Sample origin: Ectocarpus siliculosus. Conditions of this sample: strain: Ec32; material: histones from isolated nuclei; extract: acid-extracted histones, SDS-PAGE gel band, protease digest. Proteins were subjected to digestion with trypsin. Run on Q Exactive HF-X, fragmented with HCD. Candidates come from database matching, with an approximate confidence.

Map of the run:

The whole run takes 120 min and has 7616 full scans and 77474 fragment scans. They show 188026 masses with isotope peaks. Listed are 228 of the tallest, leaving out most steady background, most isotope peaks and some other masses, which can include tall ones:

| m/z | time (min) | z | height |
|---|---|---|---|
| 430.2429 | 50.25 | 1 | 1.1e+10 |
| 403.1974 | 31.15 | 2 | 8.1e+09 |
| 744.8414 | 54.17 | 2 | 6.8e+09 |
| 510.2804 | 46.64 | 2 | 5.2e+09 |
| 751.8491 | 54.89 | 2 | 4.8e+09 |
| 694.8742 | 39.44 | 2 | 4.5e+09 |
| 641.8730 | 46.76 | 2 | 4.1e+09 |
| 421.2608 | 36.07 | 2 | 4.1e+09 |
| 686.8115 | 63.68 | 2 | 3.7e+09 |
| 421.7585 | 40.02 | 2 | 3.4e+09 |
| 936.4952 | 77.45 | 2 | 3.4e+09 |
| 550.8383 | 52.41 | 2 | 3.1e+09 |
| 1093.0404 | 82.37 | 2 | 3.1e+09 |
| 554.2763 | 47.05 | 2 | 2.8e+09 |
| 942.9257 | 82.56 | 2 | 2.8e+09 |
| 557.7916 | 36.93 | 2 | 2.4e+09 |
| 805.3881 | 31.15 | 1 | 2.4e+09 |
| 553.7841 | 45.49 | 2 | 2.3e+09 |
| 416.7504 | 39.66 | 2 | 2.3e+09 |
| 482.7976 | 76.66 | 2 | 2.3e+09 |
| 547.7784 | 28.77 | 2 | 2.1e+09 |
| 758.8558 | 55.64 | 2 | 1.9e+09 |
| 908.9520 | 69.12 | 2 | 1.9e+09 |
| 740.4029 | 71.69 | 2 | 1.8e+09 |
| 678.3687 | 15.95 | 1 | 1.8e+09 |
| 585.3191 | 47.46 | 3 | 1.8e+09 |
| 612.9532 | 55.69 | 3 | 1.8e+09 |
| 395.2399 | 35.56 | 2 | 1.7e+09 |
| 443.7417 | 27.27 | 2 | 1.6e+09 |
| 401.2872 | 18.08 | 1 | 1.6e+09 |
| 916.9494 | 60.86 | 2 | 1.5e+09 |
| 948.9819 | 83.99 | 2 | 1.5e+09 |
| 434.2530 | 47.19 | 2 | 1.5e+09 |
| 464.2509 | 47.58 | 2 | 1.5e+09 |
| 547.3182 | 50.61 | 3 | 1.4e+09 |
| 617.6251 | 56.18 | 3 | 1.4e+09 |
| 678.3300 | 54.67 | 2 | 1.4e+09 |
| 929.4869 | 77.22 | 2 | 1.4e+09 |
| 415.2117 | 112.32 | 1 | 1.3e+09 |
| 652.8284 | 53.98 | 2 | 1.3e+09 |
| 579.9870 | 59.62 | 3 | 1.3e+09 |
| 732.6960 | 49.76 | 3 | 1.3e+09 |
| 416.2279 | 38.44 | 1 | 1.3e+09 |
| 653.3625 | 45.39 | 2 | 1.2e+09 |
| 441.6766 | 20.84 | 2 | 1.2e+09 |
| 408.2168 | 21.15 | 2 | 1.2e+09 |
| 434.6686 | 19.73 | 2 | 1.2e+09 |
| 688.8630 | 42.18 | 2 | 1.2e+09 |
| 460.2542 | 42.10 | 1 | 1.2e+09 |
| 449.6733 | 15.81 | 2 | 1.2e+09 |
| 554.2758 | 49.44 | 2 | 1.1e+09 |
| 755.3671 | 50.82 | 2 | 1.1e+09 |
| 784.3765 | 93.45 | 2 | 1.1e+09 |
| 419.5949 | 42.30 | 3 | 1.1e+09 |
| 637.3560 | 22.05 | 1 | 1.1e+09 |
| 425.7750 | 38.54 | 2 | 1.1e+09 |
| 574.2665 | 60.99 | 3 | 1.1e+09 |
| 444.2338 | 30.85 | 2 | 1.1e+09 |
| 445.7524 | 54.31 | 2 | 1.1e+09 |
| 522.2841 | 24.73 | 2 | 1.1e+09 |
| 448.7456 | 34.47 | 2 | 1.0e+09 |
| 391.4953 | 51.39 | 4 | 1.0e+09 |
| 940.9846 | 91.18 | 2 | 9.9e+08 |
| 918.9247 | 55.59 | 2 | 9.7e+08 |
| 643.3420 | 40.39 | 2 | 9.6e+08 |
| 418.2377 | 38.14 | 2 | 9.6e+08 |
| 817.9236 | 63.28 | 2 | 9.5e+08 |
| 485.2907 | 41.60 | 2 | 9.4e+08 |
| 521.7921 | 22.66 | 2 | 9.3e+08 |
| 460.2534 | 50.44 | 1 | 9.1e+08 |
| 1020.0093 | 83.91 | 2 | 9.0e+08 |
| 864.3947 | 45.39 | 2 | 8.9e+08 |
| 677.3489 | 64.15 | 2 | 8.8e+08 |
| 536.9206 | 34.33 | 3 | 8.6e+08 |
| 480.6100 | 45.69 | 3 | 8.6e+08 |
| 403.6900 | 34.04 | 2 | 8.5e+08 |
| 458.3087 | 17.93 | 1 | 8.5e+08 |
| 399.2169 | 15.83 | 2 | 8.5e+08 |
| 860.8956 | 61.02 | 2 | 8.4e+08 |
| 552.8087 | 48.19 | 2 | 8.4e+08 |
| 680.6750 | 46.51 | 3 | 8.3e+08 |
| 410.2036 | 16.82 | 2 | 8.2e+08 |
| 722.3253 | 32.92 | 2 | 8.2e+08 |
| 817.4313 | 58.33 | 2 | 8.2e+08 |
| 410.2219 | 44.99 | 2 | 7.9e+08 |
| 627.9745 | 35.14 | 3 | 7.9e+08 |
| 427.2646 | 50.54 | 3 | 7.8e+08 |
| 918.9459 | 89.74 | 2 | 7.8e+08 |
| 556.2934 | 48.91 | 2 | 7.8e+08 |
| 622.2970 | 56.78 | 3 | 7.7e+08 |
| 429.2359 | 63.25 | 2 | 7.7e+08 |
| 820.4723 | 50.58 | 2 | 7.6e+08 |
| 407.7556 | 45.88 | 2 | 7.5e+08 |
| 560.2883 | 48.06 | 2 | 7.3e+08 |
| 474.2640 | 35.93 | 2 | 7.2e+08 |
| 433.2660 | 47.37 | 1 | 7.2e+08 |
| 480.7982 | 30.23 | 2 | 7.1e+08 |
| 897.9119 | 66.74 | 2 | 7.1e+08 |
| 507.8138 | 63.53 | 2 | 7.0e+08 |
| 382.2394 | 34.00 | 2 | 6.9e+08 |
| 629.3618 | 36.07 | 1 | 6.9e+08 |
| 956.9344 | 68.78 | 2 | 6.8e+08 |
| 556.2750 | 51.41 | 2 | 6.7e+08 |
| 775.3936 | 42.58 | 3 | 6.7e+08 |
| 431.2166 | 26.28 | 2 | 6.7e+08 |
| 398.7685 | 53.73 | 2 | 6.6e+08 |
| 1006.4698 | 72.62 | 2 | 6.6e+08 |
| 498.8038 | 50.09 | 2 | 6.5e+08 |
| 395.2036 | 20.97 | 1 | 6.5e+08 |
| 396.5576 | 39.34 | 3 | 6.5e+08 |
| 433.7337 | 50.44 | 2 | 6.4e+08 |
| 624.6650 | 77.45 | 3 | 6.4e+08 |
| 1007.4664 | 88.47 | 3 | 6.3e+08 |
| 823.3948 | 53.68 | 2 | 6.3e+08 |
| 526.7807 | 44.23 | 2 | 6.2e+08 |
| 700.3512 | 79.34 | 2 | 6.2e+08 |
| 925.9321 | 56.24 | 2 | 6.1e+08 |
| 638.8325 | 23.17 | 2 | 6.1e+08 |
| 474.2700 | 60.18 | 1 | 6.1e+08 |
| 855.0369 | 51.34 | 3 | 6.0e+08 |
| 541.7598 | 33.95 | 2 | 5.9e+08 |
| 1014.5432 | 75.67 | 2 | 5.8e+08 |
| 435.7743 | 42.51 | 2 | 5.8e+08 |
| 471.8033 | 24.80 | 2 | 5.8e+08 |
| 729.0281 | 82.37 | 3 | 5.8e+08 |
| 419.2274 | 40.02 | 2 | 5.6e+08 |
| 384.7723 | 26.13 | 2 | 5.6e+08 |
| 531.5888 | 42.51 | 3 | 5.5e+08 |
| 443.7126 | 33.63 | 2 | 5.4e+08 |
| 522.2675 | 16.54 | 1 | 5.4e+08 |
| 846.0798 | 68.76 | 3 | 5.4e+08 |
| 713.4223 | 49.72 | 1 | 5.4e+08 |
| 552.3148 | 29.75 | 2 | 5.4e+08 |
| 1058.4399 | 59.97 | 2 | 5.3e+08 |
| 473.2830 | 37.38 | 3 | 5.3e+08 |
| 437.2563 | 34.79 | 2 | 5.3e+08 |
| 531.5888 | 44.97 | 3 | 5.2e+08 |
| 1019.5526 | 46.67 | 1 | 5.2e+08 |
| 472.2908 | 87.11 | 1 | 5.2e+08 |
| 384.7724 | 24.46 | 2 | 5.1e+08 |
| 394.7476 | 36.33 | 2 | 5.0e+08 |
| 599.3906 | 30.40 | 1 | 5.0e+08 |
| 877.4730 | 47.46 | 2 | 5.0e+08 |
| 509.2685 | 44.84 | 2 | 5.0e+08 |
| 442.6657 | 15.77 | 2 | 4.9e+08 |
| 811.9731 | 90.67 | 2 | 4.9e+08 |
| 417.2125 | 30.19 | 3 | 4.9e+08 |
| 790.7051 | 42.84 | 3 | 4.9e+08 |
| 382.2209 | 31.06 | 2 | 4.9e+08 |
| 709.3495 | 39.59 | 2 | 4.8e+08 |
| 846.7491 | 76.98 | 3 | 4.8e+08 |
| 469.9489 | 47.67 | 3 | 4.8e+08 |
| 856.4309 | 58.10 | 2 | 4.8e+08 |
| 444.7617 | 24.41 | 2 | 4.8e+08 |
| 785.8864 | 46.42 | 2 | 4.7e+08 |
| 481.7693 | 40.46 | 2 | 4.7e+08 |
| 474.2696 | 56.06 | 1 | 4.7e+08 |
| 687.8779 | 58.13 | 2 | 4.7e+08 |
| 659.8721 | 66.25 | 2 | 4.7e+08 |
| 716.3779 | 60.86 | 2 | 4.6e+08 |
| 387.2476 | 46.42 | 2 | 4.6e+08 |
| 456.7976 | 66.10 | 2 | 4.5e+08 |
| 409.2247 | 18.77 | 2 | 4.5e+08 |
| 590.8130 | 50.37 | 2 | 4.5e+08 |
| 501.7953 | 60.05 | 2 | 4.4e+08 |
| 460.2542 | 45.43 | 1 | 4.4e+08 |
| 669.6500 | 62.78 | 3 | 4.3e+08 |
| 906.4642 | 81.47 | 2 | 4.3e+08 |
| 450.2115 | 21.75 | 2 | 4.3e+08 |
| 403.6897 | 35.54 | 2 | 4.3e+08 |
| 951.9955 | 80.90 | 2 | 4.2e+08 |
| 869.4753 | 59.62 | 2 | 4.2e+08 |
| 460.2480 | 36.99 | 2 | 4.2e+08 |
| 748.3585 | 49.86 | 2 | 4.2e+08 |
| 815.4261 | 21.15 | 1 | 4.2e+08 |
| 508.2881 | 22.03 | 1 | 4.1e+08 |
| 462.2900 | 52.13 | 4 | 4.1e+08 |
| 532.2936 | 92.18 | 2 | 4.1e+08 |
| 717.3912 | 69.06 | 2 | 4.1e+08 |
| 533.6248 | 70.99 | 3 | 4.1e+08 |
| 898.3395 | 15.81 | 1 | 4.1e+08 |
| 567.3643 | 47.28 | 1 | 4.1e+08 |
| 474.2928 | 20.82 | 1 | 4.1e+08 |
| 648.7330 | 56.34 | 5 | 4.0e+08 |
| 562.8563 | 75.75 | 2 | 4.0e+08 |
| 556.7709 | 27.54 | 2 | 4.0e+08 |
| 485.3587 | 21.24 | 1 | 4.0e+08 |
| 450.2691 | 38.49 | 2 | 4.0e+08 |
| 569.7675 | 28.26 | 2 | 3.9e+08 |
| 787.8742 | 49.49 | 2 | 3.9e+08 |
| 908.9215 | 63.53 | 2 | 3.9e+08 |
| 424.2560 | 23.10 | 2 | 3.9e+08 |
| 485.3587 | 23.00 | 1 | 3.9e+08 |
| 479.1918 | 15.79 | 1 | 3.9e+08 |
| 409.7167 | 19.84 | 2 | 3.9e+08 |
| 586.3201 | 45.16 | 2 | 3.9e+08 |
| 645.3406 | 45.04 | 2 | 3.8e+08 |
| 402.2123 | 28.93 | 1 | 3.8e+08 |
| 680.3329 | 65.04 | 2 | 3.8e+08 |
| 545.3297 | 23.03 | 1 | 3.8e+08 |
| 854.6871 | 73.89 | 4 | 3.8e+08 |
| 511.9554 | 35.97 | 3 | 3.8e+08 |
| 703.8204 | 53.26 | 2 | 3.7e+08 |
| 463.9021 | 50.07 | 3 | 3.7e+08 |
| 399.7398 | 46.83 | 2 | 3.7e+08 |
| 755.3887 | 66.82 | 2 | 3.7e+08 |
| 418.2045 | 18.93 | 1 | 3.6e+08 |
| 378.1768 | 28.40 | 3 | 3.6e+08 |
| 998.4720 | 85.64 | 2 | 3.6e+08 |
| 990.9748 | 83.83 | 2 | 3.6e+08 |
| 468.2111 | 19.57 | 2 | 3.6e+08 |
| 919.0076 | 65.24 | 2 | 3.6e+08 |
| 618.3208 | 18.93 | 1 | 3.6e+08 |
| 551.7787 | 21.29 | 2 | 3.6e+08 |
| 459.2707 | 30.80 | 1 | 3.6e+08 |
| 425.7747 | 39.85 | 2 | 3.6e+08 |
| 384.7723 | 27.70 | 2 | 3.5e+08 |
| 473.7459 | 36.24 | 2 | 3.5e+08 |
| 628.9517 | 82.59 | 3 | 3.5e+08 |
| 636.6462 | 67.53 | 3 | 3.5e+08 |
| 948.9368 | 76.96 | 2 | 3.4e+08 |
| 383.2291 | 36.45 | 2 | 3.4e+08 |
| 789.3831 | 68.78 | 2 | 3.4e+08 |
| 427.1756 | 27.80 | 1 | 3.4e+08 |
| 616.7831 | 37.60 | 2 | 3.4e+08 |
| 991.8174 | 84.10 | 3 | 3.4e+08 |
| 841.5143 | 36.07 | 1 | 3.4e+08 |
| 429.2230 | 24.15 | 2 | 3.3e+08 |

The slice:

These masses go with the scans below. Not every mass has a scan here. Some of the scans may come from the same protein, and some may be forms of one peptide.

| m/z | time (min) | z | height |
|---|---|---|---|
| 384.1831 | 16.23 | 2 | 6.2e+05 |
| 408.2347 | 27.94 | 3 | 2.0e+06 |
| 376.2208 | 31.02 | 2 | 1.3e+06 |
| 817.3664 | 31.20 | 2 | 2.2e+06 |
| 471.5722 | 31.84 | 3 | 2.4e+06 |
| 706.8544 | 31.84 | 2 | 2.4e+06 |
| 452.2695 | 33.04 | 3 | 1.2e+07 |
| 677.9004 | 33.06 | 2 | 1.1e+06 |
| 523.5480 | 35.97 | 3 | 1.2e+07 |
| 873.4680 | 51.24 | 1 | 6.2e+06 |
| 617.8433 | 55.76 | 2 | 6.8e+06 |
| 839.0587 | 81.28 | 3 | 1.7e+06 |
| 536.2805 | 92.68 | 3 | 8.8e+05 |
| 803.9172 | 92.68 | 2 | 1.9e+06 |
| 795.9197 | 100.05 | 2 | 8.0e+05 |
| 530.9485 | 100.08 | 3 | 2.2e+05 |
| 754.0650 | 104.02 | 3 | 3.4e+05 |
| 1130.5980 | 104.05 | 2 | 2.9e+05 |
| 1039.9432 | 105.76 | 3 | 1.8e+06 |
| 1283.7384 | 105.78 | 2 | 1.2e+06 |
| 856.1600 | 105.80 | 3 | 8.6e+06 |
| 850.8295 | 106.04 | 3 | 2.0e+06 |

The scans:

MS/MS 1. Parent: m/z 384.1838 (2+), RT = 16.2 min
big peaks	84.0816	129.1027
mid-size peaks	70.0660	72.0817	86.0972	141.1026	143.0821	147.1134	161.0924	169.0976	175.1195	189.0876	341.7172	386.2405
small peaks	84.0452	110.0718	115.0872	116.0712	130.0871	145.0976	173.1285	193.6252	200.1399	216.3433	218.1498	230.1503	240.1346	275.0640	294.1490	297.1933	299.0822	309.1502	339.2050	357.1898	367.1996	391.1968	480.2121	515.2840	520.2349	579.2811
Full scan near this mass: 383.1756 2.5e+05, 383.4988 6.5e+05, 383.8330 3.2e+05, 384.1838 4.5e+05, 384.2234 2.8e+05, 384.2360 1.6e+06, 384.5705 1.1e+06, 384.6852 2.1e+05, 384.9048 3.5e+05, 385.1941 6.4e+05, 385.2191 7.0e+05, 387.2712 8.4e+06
Fragment annotation: y(1) +K at 147.1134, y(2) +M[+15.9949] at 294.1490, y(4) +AD at 480.2121, y(5) +V at 579.2811, b(2) +ST at 189.0876, y(1)-H2O at 129.1027, y(1)-NH3 at 130.0871, y(2)-CH4SO at 230.1503, y(5)-CH4SO at 515.2840, a(2) at 161.0924, imm. V at 72.0817, imm. K-NH3 at 84.0816
Likeliest peptide: STVADM[+15.9949]K (almost certain)

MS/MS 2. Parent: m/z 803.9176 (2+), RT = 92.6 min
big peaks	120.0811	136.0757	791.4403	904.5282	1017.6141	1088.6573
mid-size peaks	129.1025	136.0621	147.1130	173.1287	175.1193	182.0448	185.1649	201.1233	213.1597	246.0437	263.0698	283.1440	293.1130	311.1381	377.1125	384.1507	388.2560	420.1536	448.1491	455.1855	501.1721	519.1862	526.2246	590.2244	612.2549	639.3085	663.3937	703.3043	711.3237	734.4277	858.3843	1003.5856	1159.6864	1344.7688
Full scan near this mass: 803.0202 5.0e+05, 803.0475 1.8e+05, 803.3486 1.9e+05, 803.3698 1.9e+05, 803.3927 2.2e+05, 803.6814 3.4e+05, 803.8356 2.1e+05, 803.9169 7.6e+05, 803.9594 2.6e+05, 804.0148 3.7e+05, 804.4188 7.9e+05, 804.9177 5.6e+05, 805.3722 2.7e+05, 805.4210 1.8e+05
Fragment annotation: y(1) +K at 147.1130, y(4) +AAV at 388.2560, y(6) +FQ at 663.3937, y(7) +A at 734.4277, y(8) +G at 791.4403, y(9) +L at 904.5282, y(10) +I at 1017.6141, y(11) +A at 1088.6573, y(12) +A at 1159.6864, y(15) +GGA at 1344.7688, b(2) +DM[+15.9949] at 263.0698, b(4) +GG at 377.1125, b(5) +A at 448.1491, b(6) +A at 519.1862, b(7) +A at 590.2244, b(8) +I at 703.3043, y(1)-H2O at 129.1025, b(5)-CH4SO at 384.1507, b(6)-CH4SO at 455.1855, b(6)-H2O at 501.1721, b(7)-CH4SO at 526.2246, b(8)-CH4SO at 639.3085, a(5) at 420.1536, imm. F at 120.0811
Likeliest peptide: DM[+15.9949]GGAAAILGAFQAAVK (almost certain)

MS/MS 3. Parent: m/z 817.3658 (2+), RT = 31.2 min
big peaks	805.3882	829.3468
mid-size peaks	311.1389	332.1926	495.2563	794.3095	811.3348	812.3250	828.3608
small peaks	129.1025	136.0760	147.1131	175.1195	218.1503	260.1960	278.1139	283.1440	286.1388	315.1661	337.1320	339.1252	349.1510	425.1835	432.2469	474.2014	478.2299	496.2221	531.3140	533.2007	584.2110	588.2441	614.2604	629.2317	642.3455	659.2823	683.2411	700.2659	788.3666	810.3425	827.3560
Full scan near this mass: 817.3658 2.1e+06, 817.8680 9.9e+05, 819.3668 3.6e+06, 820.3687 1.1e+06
Fragment annotation: no ion series assigned
Likeliest peptide: no confident match

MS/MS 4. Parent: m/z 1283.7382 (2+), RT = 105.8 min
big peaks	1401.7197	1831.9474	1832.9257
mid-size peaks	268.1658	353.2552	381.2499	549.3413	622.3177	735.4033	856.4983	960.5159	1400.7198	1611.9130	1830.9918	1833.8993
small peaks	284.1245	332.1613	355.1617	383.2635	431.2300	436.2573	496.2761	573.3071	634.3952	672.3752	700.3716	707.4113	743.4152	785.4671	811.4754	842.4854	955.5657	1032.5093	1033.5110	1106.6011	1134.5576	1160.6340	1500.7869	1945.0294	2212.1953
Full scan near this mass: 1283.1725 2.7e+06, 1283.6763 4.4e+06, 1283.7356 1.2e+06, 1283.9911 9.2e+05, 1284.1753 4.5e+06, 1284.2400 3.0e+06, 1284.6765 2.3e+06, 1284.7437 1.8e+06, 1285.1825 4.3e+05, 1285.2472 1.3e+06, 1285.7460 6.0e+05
Fragment annotation: y(8) at 960.5159, y(10) +TV at 1160.6340, y(15) at 1611.9130, b(4) at 383.2635, b(8) at 785.4671, b(9) +A at 856.4983, b(10) +V at 955.5657
Likeliest peptide: LLGVLAM[+15.9949]AAVPAGLITVPFIENVNK (highly likely)
Probably mixed in: DAPAPGLIPSFVPGLTPEAEIFNGR, 2+, precursor 1283.17. Ions: b(3) at 284.1245, b(4) at 355.1617, b(7) at 622.3177, b(8) at 735.4033, y(9) at 1032.5093, y(13) at 1400.7198

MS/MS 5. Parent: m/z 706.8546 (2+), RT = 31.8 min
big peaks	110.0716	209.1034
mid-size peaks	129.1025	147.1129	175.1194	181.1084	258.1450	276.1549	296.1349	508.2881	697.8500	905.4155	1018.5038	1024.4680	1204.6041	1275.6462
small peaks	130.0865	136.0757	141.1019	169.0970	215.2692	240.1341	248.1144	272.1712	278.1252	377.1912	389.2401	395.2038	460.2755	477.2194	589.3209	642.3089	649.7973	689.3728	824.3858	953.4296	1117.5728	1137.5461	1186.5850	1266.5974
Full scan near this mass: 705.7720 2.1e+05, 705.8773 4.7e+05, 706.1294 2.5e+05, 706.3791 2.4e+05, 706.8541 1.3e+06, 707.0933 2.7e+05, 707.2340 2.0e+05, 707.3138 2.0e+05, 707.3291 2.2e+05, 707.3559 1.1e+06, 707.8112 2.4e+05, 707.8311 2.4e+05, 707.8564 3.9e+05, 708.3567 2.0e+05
Fragment annotation: y(1) +K at 147.1129, y(2) +E at 276.1549, y(3) +L at 389.2401, y(4) +A at 460.2755, y(5) +E at 589.3209, y(8) +SND at 905.4155, y(9) +L at 1018.5038, y(10) +V at 1117.5728, y(11) +S at 1204.6041, y(12) +A at 1275.6462, b(2) +HA at 209.1034, b(3) +S at 296.1349, b(4) +V at 395.2038, b(5) +L at 508.2881, b(8) +SND at 824.3858, b(9) +E at 953.4296, b(9)++ at 477.2194, b(10) +A at 1024.4680, b(11) +L at 1137.5461, b(12) +E at 1266.5974, y(1)-H2O at 129.1025, y(1)-NH3 at 130.0865, y(2)-H2O at 258.1450, y(11)-H2O at 1186.5850, b(3)-H2O at 278.1252, b(4)-H2O at 377.1912, a(2) at 181.1084, precursor-H2O++ at 697.8500, imm. H at 110.0716
Likeliest peptide: HASVLSNDEALEK (almost certain)

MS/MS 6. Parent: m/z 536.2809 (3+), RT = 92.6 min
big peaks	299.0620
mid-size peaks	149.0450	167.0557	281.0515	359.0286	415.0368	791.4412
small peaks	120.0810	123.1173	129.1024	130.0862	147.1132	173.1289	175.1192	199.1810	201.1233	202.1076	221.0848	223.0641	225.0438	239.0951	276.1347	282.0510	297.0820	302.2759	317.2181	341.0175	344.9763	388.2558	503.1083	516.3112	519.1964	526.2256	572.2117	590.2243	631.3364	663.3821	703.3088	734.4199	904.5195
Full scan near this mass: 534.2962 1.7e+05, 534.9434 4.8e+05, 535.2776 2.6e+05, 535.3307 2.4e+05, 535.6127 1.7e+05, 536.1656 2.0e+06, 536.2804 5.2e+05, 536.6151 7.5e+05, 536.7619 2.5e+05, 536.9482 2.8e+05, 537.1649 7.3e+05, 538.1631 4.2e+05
The same neutral mass as scan 2, in a different charge state and at about the same time. Recurring here: scan 2's b(7), b(8), y(1), y(4), y(6), y(7), y(8) and y(9).
Fragment annotation: y(1) +K at 147.1132, y(3) +AV at 317.2181, y(4) +A at 388.2558, y(5) +Q at 516.3112, y(6) +F at 663.3821, y(7) +A at 734.4199, y(8) +G at 791.4412, y(9) +L at 904.5195, b(7) at 590.2243, b(8) +I at 703.3088, y(1)-H2O at 129.1024, y(1)-NH3 at 130.0862, b(7)-CH4SO at 526.2256, b(7)-H2O at 572.2117, imm. F at 120.0810
Likeliest peptide: DM[+15.9949]GGAAAILGAFQAAVK (almost certain)

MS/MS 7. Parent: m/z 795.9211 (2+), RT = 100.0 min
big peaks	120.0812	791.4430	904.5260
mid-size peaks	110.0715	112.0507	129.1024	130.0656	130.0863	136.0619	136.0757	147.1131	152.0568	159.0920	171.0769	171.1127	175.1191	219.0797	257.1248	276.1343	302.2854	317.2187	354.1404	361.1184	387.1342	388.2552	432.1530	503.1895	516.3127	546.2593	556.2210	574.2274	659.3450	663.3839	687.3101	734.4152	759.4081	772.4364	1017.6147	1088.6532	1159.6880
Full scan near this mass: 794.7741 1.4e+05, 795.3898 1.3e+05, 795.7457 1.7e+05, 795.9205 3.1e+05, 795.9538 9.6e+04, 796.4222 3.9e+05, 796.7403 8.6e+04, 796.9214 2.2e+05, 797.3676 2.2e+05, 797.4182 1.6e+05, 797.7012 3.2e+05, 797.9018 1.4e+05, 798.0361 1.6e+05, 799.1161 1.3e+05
Against scan 2, the neutral mass is about 15.99 Da lighter. Shared peaks include that scan's y(4), y(6), y(7), y(8), y(9), y(10), y(11) and y(12). Shifted by that mass: scan 2's b(4) to 361.1184, b(5) to 432.1530, b(6) to 503.1895, b(7) to 574.2274, b(8) to 687.3101.
Fragment annotation: y(1) +K at 147.1131, y(3) +AV at 317.2187, y(4) +A at 388.2552, y(5) +Q at 516.3127, y(6) +F at 663.3839, y(7) +A at 734.4152, y(8) +G at 791.4430, y(9) +L at 904.5260, y(10) +I at 1017.6147, y(11) +A at 1088.6532, y(12) +A at 1159.6880, b(4) at 361.1184, b(5) +A at 432.1530, b(6) +A at 503.1895, b(7) +A at 574.2274, b(8) +I at 687.3101, y(1)-H2O at 129.1024, y(1)-NH3 at 130.0863, b(7)-H2O at 556.2210, a(2) at 219.0797, LG internal at 171.1127, GGAA internal at 257.1248, FQ internal at 276.1343, imm. F at 120.0812
Likeliest peptide: DMGGAAAILGAFQAAVK (almost certain)

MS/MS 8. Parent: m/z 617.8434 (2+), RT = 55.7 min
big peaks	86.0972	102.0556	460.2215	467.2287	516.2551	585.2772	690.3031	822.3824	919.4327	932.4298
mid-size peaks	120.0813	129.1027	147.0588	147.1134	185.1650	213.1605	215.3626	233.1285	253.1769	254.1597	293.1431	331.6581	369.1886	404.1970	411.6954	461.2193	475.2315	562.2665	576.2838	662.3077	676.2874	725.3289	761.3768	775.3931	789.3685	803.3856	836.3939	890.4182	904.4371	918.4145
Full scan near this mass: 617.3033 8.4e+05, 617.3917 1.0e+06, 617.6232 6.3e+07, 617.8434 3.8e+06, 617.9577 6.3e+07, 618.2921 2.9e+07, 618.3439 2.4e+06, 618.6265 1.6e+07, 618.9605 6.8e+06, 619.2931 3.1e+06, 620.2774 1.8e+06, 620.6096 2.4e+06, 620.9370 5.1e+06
Fragment annotation: no ion series assigned
Likeliest peptide: no peptide assigned

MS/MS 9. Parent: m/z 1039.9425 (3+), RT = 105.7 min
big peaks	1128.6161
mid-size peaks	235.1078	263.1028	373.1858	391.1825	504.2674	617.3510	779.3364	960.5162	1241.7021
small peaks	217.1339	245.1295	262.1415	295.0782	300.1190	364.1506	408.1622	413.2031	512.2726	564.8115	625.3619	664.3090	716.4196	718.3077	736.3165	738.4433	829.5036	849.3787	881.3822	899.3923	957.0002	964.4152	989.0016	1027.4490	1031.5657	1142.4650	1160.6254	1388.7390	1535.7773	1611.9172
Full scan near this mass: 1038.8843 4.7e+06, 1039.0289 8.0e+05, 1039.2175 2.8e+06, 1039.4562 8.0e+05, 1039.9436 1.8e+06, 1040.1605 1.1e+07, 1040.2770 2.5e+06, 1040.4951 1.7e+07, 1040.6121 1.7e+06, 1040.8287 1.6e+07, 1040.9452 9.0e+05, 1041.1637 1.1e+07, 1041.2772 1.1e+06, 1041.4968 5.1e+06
Compared with scan 4, this peptide measures about 551.34 Da heavier. The peaks in common include that scan's y(8), y(10) and y(15).
Fragment annotation: y(8) at 960.5162, y(10) +TV at 1160.6254, y(15) at 1611.9172, b(17)-NH3++ at 829.5036
Likeliest peptide: VLPNKLLGVLAM[+15.9949]AAVPAGLITVPFIENVNK (about even)
Probably mixed in: DFTPFQYQDPSGSLM[+15.9949]M[+15.9949]LPSDIVLLEDK, 3+, precursor 1040.16. Ions: y(2) at 262.1415, b(2) at 263.1028, b(3) at 364.1506, y(3) at 391.1825, y(4) at 504.2674, y(5) at 617.3510, y(6) at 716.4196, b(7) at 899.3923, b(8) at 1027.4490, y(9) at 1031.5657, y(10) at 1128.6161, y(11) at 1241.7021, y(12) at 1388.7390, y(13) at 1535.7773

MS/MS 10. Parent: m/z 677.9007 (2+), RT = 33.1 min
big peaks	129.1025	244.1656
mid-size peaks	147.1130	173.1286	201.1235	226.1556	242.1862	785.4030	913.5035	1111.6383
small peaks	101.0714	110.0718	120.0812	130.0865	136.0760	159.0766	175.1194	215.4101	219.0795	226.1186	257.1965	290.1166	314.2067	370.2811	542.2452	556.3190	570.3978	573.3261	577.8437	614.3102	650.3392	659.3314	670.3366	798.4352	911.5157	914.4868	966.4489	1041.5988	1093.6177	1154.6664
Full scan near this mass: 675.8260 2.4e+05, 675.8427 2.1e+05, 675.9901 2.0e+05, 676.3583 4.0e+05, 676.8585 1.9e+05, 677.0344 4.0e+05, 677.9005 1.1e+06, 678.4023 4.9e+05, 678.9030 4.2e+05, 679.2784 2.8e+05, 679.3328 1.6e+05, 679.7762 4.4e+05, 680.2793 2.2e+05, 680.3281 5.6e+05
Fragment annotation: y(1) +K at 147.1130, y(2) +P at 244.1656, y(5) +LTD at 573.3261, y(7) +PD at 785.4030, y(8) +K at 913.5035, y(9) +K at 1041.5988, y(10) +L at 1154.6664, y(10)++ at 577.8437, b(2) +SI at 201.1235, b(3) +L at 314.2067, b(5) +KK at 570.3978, b(10) at 1111.6383, b(10)++ at 556.3190, y(1)-H2O at 129.1025, y(1)-NH3 at 130.0865, y(2)-H2O at 226.1556, y(6)-H2O at 670.3366, b(10)-H2O at 1093.6177, a(2) at 173.1286, LK internal at 242.1862, KK internal at 257.1965, LKK internal at 370.2811, PDLTD internal at 542.2452
Likeliest peptide: SILKKPDLTDPK (almost certain)

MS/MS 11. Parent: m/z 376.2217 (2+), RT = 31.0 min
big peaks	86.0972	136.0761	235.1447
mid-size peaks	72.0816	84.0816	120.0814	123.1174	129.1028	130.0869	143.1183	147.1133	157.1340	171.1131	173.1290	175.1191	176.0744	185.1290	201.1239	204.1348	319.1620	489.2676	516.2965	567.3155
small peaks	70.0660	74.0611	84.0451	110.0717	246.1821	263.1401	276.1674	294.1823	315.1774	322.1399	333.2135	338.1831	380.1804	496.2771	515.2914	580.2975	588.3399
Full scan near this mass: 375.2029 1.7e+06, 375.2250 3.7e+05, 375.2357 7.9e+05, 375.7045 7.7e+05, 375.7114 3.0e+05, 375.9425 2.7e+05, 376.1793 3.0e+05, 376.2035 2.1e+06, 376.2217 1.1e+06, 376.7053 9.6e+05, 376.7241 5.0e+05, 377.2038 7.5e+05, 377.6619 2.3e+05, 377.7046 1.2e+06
Fragment annotation: y(1) +K at 147.1133, y(2) +V at 246.1821, y(3) +S at 333.2135, y(4) +Y at 496.2771, y(5) +A at 567.3155, b(2) +AL at 185.1290, y(1)-H2O at 129.1028, y(1)-NH3 at 130.0869, a(2) at 157.1340, AYS internal at 322.1399, imm. V at 72.0816, imm. K-NH3 at 84.0816, imm. L/I at 86.0972, imm. Y at 136.0761
Likeliest peptide: ALAYSVK (highly likely)

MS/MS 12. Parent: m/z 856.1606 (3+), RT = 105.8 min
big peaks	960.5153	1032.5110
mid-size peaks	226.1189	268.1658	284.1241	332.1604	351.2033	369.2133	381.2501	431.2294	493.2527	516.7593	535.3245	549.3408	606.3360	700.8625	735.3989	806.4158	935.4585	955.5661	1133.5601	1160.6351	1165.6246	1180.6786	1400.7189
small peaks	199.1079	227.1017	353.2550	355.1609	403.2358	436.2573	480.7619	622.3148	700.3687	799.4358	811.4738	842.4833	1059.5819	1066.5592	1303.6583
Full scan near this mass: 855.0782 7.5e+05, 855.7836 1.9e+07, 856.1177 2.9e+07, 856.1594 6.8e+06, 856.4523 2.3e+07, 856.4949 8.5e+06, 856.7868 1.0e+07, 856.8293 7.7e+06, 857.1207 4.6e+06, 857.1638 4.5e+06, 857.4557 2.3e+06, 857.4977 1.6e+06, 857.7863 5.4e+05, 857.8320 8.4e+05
The same neutral mass as scan 4, in a different charge state and at about the same time. Shared peaks include that scan's b(10), y(8) and y(10).
Fragment annotation: y(8) at 960.5153, y(8)++ at 480.7619, y(9) +V at 1059.5819, y(10) +T at 1160.6351, b(10) at 955.5661, b(13) +PAG at 1180.6786
Likeliest peptide: LLGVLAM[+15.9949]AAVPAGLITVPFIENVNK (about even)
Probably mixed in: DAPAPGLIPSFVPGLTPEAEIFNGR, 3+, precursor 855.78. Ions: b(3) at 284.1241, b(4) at 355.1609, y(4) at 493.2527, y(5) at 606.3360, y(7) at 806.4158, y(8) at 935.4585, y(9) at 1032.5110, b(11) at 1066.5592, y(10) at 1133.5601, b(12) at 1165.6246, y(12) at 1303.6583, y(13) at 1400.7189

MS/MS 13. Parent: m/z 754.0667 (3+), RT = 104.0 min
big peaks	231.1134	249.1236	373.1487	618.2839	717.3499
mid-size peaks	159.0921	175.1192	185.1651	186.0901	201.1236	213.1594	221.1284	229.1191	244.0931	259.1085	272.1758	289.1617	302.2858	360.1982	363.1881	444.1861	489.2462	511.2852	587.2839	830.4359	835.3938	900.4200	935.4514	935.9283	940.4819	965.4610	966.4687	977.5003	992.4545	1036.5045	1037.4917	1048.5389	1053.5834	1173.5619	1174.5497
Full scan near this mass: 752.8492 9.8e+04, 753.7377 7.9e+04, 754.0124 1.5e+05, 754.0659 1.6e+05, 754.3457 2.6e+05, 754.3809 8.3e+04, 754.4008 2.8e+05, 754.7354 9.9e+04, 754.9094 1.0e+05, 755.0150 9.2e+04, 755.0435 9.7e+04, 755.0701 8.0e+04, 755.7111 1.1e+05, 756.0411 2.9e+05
Fragment annotation: y(1) +R at 175.1192, y(3) +GG at 289.1617, y(4) +A at 360.1982, y(5) +E at 489.2462, y(6) +E at 618.2839, y(7) +V at 717.3499, y(8) +I at 830.4359, y(9) +F at 977.5003, y(10) +A at 1048.5389, b(6)-H2O at 511.2852
Likeliest peptide: TGGLTVLGESSPLAFIVEEAGGR (highly likely)

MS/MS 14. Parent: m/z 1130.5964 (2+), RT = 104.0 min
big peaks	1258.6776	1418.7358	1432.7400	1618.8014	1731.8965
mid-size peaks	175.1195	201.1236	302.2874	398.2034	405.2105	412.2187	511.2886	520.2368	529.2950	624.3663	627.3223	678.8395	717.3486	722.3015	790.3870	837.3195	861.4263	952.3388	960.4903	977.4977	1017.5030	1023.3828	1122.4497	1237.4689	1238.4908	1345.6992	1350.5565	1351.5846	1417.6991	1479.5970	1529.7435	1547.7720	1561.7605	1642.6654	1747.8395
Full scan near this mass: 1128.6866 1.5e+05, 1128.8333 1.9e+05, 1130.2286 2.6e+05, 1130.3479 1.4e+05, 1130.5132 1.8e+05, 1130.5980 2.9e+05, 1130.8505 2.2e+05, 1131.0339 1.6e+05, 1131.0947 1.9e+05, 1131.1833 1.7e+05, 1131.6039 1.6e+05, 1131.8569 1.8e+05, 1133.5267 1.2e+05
The same neutral mass as scan 13, in a different charge state and at about the same time. Recurring here: scan 13's y(1), y(7) and y(9).
Fragment annotation: y(1) +R at 175.1195, y(7) at 717.3486, y(9) +FI at 977.4977, y(12) +PLA at 1258.6776, y(13) +S at 1345.6992, y(14) +S at 1432.7400, y(15) +E at 1561.7605, y(16) +G at 1618.8014, y(17) +L at 1731.8965, b(6) at 529.2950, y(9)-NH3 at 960.4903, b(5)-H2O at 412.2187, b(6)-H2O at 511.2886, b(7)-H2O at 624.3663, TV internal at 201.1236
Likeliest peptide: TGGLTVLGESSPLAFIVEEAGGR (highly likely)

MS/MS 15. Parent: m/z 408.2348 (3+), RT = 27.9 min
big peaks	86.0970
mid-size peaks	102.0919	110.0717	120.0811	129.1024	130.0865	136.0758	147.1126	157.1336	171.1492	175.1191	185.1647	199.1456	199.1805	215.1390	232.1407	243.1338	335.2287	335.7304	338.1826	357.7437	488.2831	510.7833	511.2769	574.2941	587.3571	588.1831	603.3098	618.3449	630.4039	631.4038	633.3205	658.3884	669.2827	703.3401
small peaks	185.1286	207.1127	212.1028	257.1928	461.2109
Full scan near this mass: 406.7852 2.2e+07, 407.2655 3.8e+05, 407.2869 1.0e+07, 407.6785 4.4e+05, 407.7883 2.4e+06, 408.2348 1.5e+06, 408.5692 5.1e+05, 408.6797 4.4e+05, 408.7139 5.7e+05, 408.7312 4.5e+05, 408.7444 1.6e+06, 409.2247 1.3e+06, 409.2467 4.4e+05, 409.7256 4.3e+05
Fragment annotation: y(1) +R at 175.1191, b(2) +AL at 185.1286, y(8)-H2O++ at 510.7833, y(8)-NH3++ at 511.2769, b(6)-NH3++ at 338.1826, a(2) at 157.1336, imm. L/I at 86.0970, imm. H at 110.0717
Likeliest peptide: ALQEHIDKLR (about even)

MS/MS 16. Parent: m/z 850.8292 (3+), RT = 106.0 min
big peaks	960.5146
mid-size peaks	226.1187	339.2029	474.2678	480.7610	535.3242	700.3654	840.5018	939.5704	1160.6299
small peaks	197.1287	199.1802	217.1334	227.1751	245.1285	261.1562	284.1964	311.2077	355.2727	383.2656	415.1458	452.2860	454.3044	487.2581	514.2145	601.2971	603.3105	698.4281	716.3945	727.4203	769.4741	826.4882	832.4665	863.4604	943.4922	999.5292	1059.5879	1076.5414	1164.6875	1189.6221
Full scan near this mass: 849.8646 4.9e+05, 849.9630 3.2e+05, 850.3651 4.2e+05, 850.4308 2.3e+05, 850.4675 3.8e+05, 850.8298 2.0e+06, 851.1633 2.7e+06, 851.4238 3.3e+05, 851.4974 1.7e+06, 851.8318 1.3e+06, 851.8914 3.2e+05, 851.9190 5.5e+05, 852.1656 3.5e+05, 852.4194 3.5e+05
Against scan 4, this peptide measures about 16.00 Da lighter. Recurring here: scan 4's b(4), y(8) and y(10). Moved by the same mass: scan 4's b(9) to 840.5018, b(10) to 939.5704.
Fragment annotation: y(2) +NK at 261.1562, y(4) +NV at 474.2678, y(5) +E at 603.3105, y(6) +I at 716.3945, y(7) +F at 863.4604, y(8) +P at 960.5146, y(8)++ at 480.7610, y(9) +V at 1059.5879, y(10) +T at 1160.6299, b(2) +LL at 227.1751, b(3) +G at 284.1964, b(4) +V at 383.2656, b(7) +LAM at 698.4281, b(9) +AA at 840.5018, b(10) +V at 939.5704, b(13) +PAG at 1164.6875, y(8)-NH3 at 943.4922, a(2) at 199.1802, a(4) at 355.2727, VP internal at 197.1287, PF-CO internal at 217.1334, PAG internal at 226.1187, PF internal at 245.1285, AAVP internal at 339.2029, PAGLI internal at 452.2860, PFIE internal at 487.2581, PFIEN internal at 601.2971, PFIENV internal at 700.3654
Likeliest peptide: LLGVLAMAAVPAGLITVPFIENVNK (almost certain)

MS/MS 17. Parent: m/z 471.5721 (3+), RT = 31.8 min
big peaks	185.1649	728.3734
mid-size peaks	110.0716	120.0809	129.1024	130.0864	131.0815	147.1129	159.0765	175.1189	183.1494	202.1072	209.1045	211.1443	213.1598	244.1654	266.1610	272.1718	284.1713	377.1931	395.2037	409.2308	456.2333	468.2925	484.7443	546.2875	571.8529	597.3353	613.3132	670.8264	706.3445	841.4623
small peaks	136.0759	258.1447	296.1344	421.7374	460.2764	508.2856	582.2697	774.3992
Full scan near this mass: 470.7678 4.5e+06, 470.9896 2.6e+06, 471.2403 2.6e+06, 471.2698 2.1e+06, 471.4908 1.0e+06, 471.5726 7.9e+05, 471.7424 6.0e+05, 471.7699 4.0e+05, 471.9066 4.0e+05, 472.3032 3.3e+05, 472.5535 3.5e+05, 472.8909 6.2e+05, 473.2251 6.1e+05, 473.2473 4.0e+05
Same neutral mass as scan 5, at another charge and at about the same time. Shared peaks include scan 5's b(2), b(3), b(4), b(5), y(1) and y(4).
Fragment annotation: y(1) +K at 147.1129, y(4) +ALE at 460.2764, b(2) +HA at 209.1045, b(3) +S at 296.1344, b(4) +V at 395.2037, b(5) +L at 508.2856, y(1)-H2O at 129.1024, y(1)-NH3 at 130.0864, y(2)-H2O at 258.1447, b(4)-H2O at 377.1931, imm. H at 110.0716
Likeliest peptide: HASVLSNDEALEK (almost certain)
Probably mixed in: VLMEAIHK, 2+, precursor 470.77. Ions: b(2) at 213.1598, y(2) at 284.1713, y(4) at 468.2925, y(5) at 597.3353, y(6) at 728.3734, y(7) at 841.4623

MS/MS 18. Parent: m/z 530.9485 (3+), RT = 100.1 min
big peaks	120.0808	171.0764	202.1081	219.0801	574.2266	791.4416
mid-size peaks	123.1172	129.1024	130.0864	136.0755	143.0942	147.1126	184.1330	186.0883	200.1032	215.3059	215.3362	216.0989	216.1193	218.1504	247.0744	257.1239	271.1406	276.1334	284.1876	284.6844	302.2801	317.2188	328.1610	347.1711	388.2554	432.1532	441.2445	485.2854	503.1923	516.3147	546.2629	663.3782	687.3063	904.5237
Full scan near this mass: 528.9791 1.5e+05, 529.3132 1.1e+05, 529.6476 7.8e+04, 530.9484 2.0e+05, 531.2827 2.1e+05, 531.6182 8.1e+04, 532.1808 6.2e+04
Same neutral mass as scan 7, at another charge and at about the same time. Shared peaks include that scan's b(8), y(1), y(3), y(4), y(5), y(6), y(8) and y(9).
Fragment annotation: y(1) +K at 147.1126, y(3) +AV at 317.2188, y(4) +A at 388.2554, y(5) +Q at 516.3147, y(6) +F at 663.3782, y(8) +GA at 791.4416, y(9) +L at 904.5237, b(2) +DM at 247.0744, b(5) +GGA at 432.1532, b(6) +A at 503.1923, b(7) +A at 574.2266, b(8) +I at 687.3063, y(1)-H2O at 129.1024, y(1)-NH3 at 130.0864, a(2) at 219.0801, GGA internal at 186.0883, QA internal at 200.1032, GGAA internal at 257.1239, QAA internal at 271.1406, FQ internal at 276.1334, AFQ internal at 347.1711, imm. F at 120.0808
Likeliest peptide: DMGGAAAILGAFQAAVK (almost certain)

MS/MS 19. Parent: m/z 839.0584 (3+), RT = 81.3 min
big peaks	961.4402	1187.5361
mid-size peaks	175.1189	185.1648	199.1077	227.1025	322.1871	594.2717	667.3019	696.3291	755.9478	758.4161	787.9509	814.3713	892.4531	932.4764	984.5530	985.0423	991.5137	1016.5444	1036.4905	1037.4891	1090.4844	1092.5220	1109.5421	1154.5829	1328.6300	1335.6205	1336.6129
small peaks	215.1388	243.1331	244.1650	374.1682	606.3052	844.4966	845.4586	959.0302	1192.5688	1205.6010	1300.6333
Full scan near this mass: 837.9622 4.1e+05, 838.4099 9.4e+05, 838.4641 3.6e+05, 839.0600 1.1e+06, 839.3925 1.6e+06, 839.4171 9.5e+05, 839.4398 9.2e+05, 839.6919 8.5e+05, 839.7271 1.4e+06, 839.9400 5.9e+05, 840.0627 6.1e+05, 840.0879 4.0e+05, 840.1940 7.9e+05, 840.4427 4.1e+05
Fragment annotation: y(1) +R at 175.1189, y(2) +F at 322.1871, y(5) +SEE at 667.3019, y(6) +F at 814.3713, y(7) +F at 961.4402, y(8) +E at 1090.4844, y(9) +P at 1187.5361, y(9)++ at 594.2717, b(7) at 696.3291, b(9) +PV at 892.4531, b(10) +V at 991.5137, b(11) +Y at 1154.5829, b(12) +C[+71.0371] at 1328.6300, a(12) at 1300.6333, PE-CO internal at 199.1077, PE internal at 227.1025, PEF internal at 374.1682
Likeliest peptide: SSGDLVHPVVYC[+71.0371]PEFFSEEFR (highly likely)

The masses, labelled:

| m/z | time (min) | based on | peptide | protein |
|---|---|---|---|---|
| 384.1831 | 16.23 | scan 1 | STVADM[+15.9949]K | Cytosol aminopeptidase domain-containing protein (D8LBR4) |
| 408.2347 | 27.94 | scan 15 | ALQEHIDKLR (uncertain) | fructose-bisphosphatase (D8LR64), if the peptide is right |
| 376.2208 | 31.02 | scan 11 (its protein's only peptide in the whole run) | ALAYSVK | Uncharacterized protein (D7FP45) (rests on one peptide) |
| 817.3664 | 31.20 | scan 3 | unknown | - |
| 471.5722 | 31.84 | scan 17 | HASVLSNDEALEK | Cytosol aminopeptidase domain-containing protein (D8LBR4) |
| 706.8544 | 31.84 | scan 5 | HASVLSNDEALEK | Cytosol aminopeptidase domain-containing protein (D8LBR4) |
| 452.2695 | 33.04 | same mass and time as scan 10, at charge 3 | SILKKPDLTDPK | petD |
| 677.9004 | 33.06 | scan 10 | SILKKPDLTDPK | petD |
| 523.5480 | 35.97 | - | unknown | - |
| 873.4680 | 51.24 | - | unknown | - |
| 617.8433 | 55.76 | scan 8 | unknown | - |
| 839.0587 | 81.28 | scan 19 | SSGDLVHPVVYC[+71.0371]PEFFSEEFR | Cytosol aminopeptidase domain-containing protein (D8LBR4) |
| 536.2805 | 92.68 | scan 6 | DM[+15.9949]GGAAAILGAFQAAVK | Cytosol aminopeptidase domain-containing protein (D8LBR4) |
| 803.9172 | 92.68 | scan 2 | DM[+15.9949]GGAAAILGAFQAAVK | Cytosol aminopeptidase domain-containing protein (D8LBR4) |
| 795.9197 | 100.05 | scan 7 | DMGGAAAILGAFQAAVK | Cytosol aminopeptidase domain-containing protein (D8LBR4) |
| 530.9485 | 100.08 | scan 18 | DMGGAAAILGAFQAAVK | Cytosol aminopeptidase domain-containing protein (D8LBR4) |
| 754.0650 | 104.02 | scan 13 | TGGLTVLGESSPLAFIVEEAGGR | fructose-bisphosphatase (D8LR64) |
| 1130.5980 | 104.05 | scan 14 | TGGLTVLGESSPLAFIVEEAGGR | fructose-bisphosphatase (D8LR64) |
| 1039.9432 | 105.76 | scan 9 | VLPNKLLGVLAM[+15.9949]AAVPAGLITVPFIENVNK (uncertain) | petD, if the peptide is right |
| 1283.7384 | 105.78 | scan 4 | LLGVLAM[+15.9949]AAVPAGLITVPFIENVNK | petD |
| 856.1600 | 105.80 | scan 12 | LLGVLAM[+15.9949]AAVPAGLITVPFIENVNK (uncertain) | petD, if the peptide is right |
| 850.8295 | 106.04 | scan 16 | LLGVLAMAAVPAGLITVPFIENVNK | petD |

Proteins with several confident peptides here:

- Scans 1, 2, 5, 6, 7, 17, 18 and 19: 4 peptides of Cytosol aminopeptidase domain-containing protein (Esi_0000_0602, D8LBR4). These scans cover residues 336-352, 454-466 and 474-501 of its 572 residues.
- Scans 4, 10 and 16: 2 peptides of Cytochrome b6-f complex subunit 4 (petD, D1J799). These scans cover residues 2-13 and 95-119 of its 160 residues. Scans 9 and 12 may belong here too.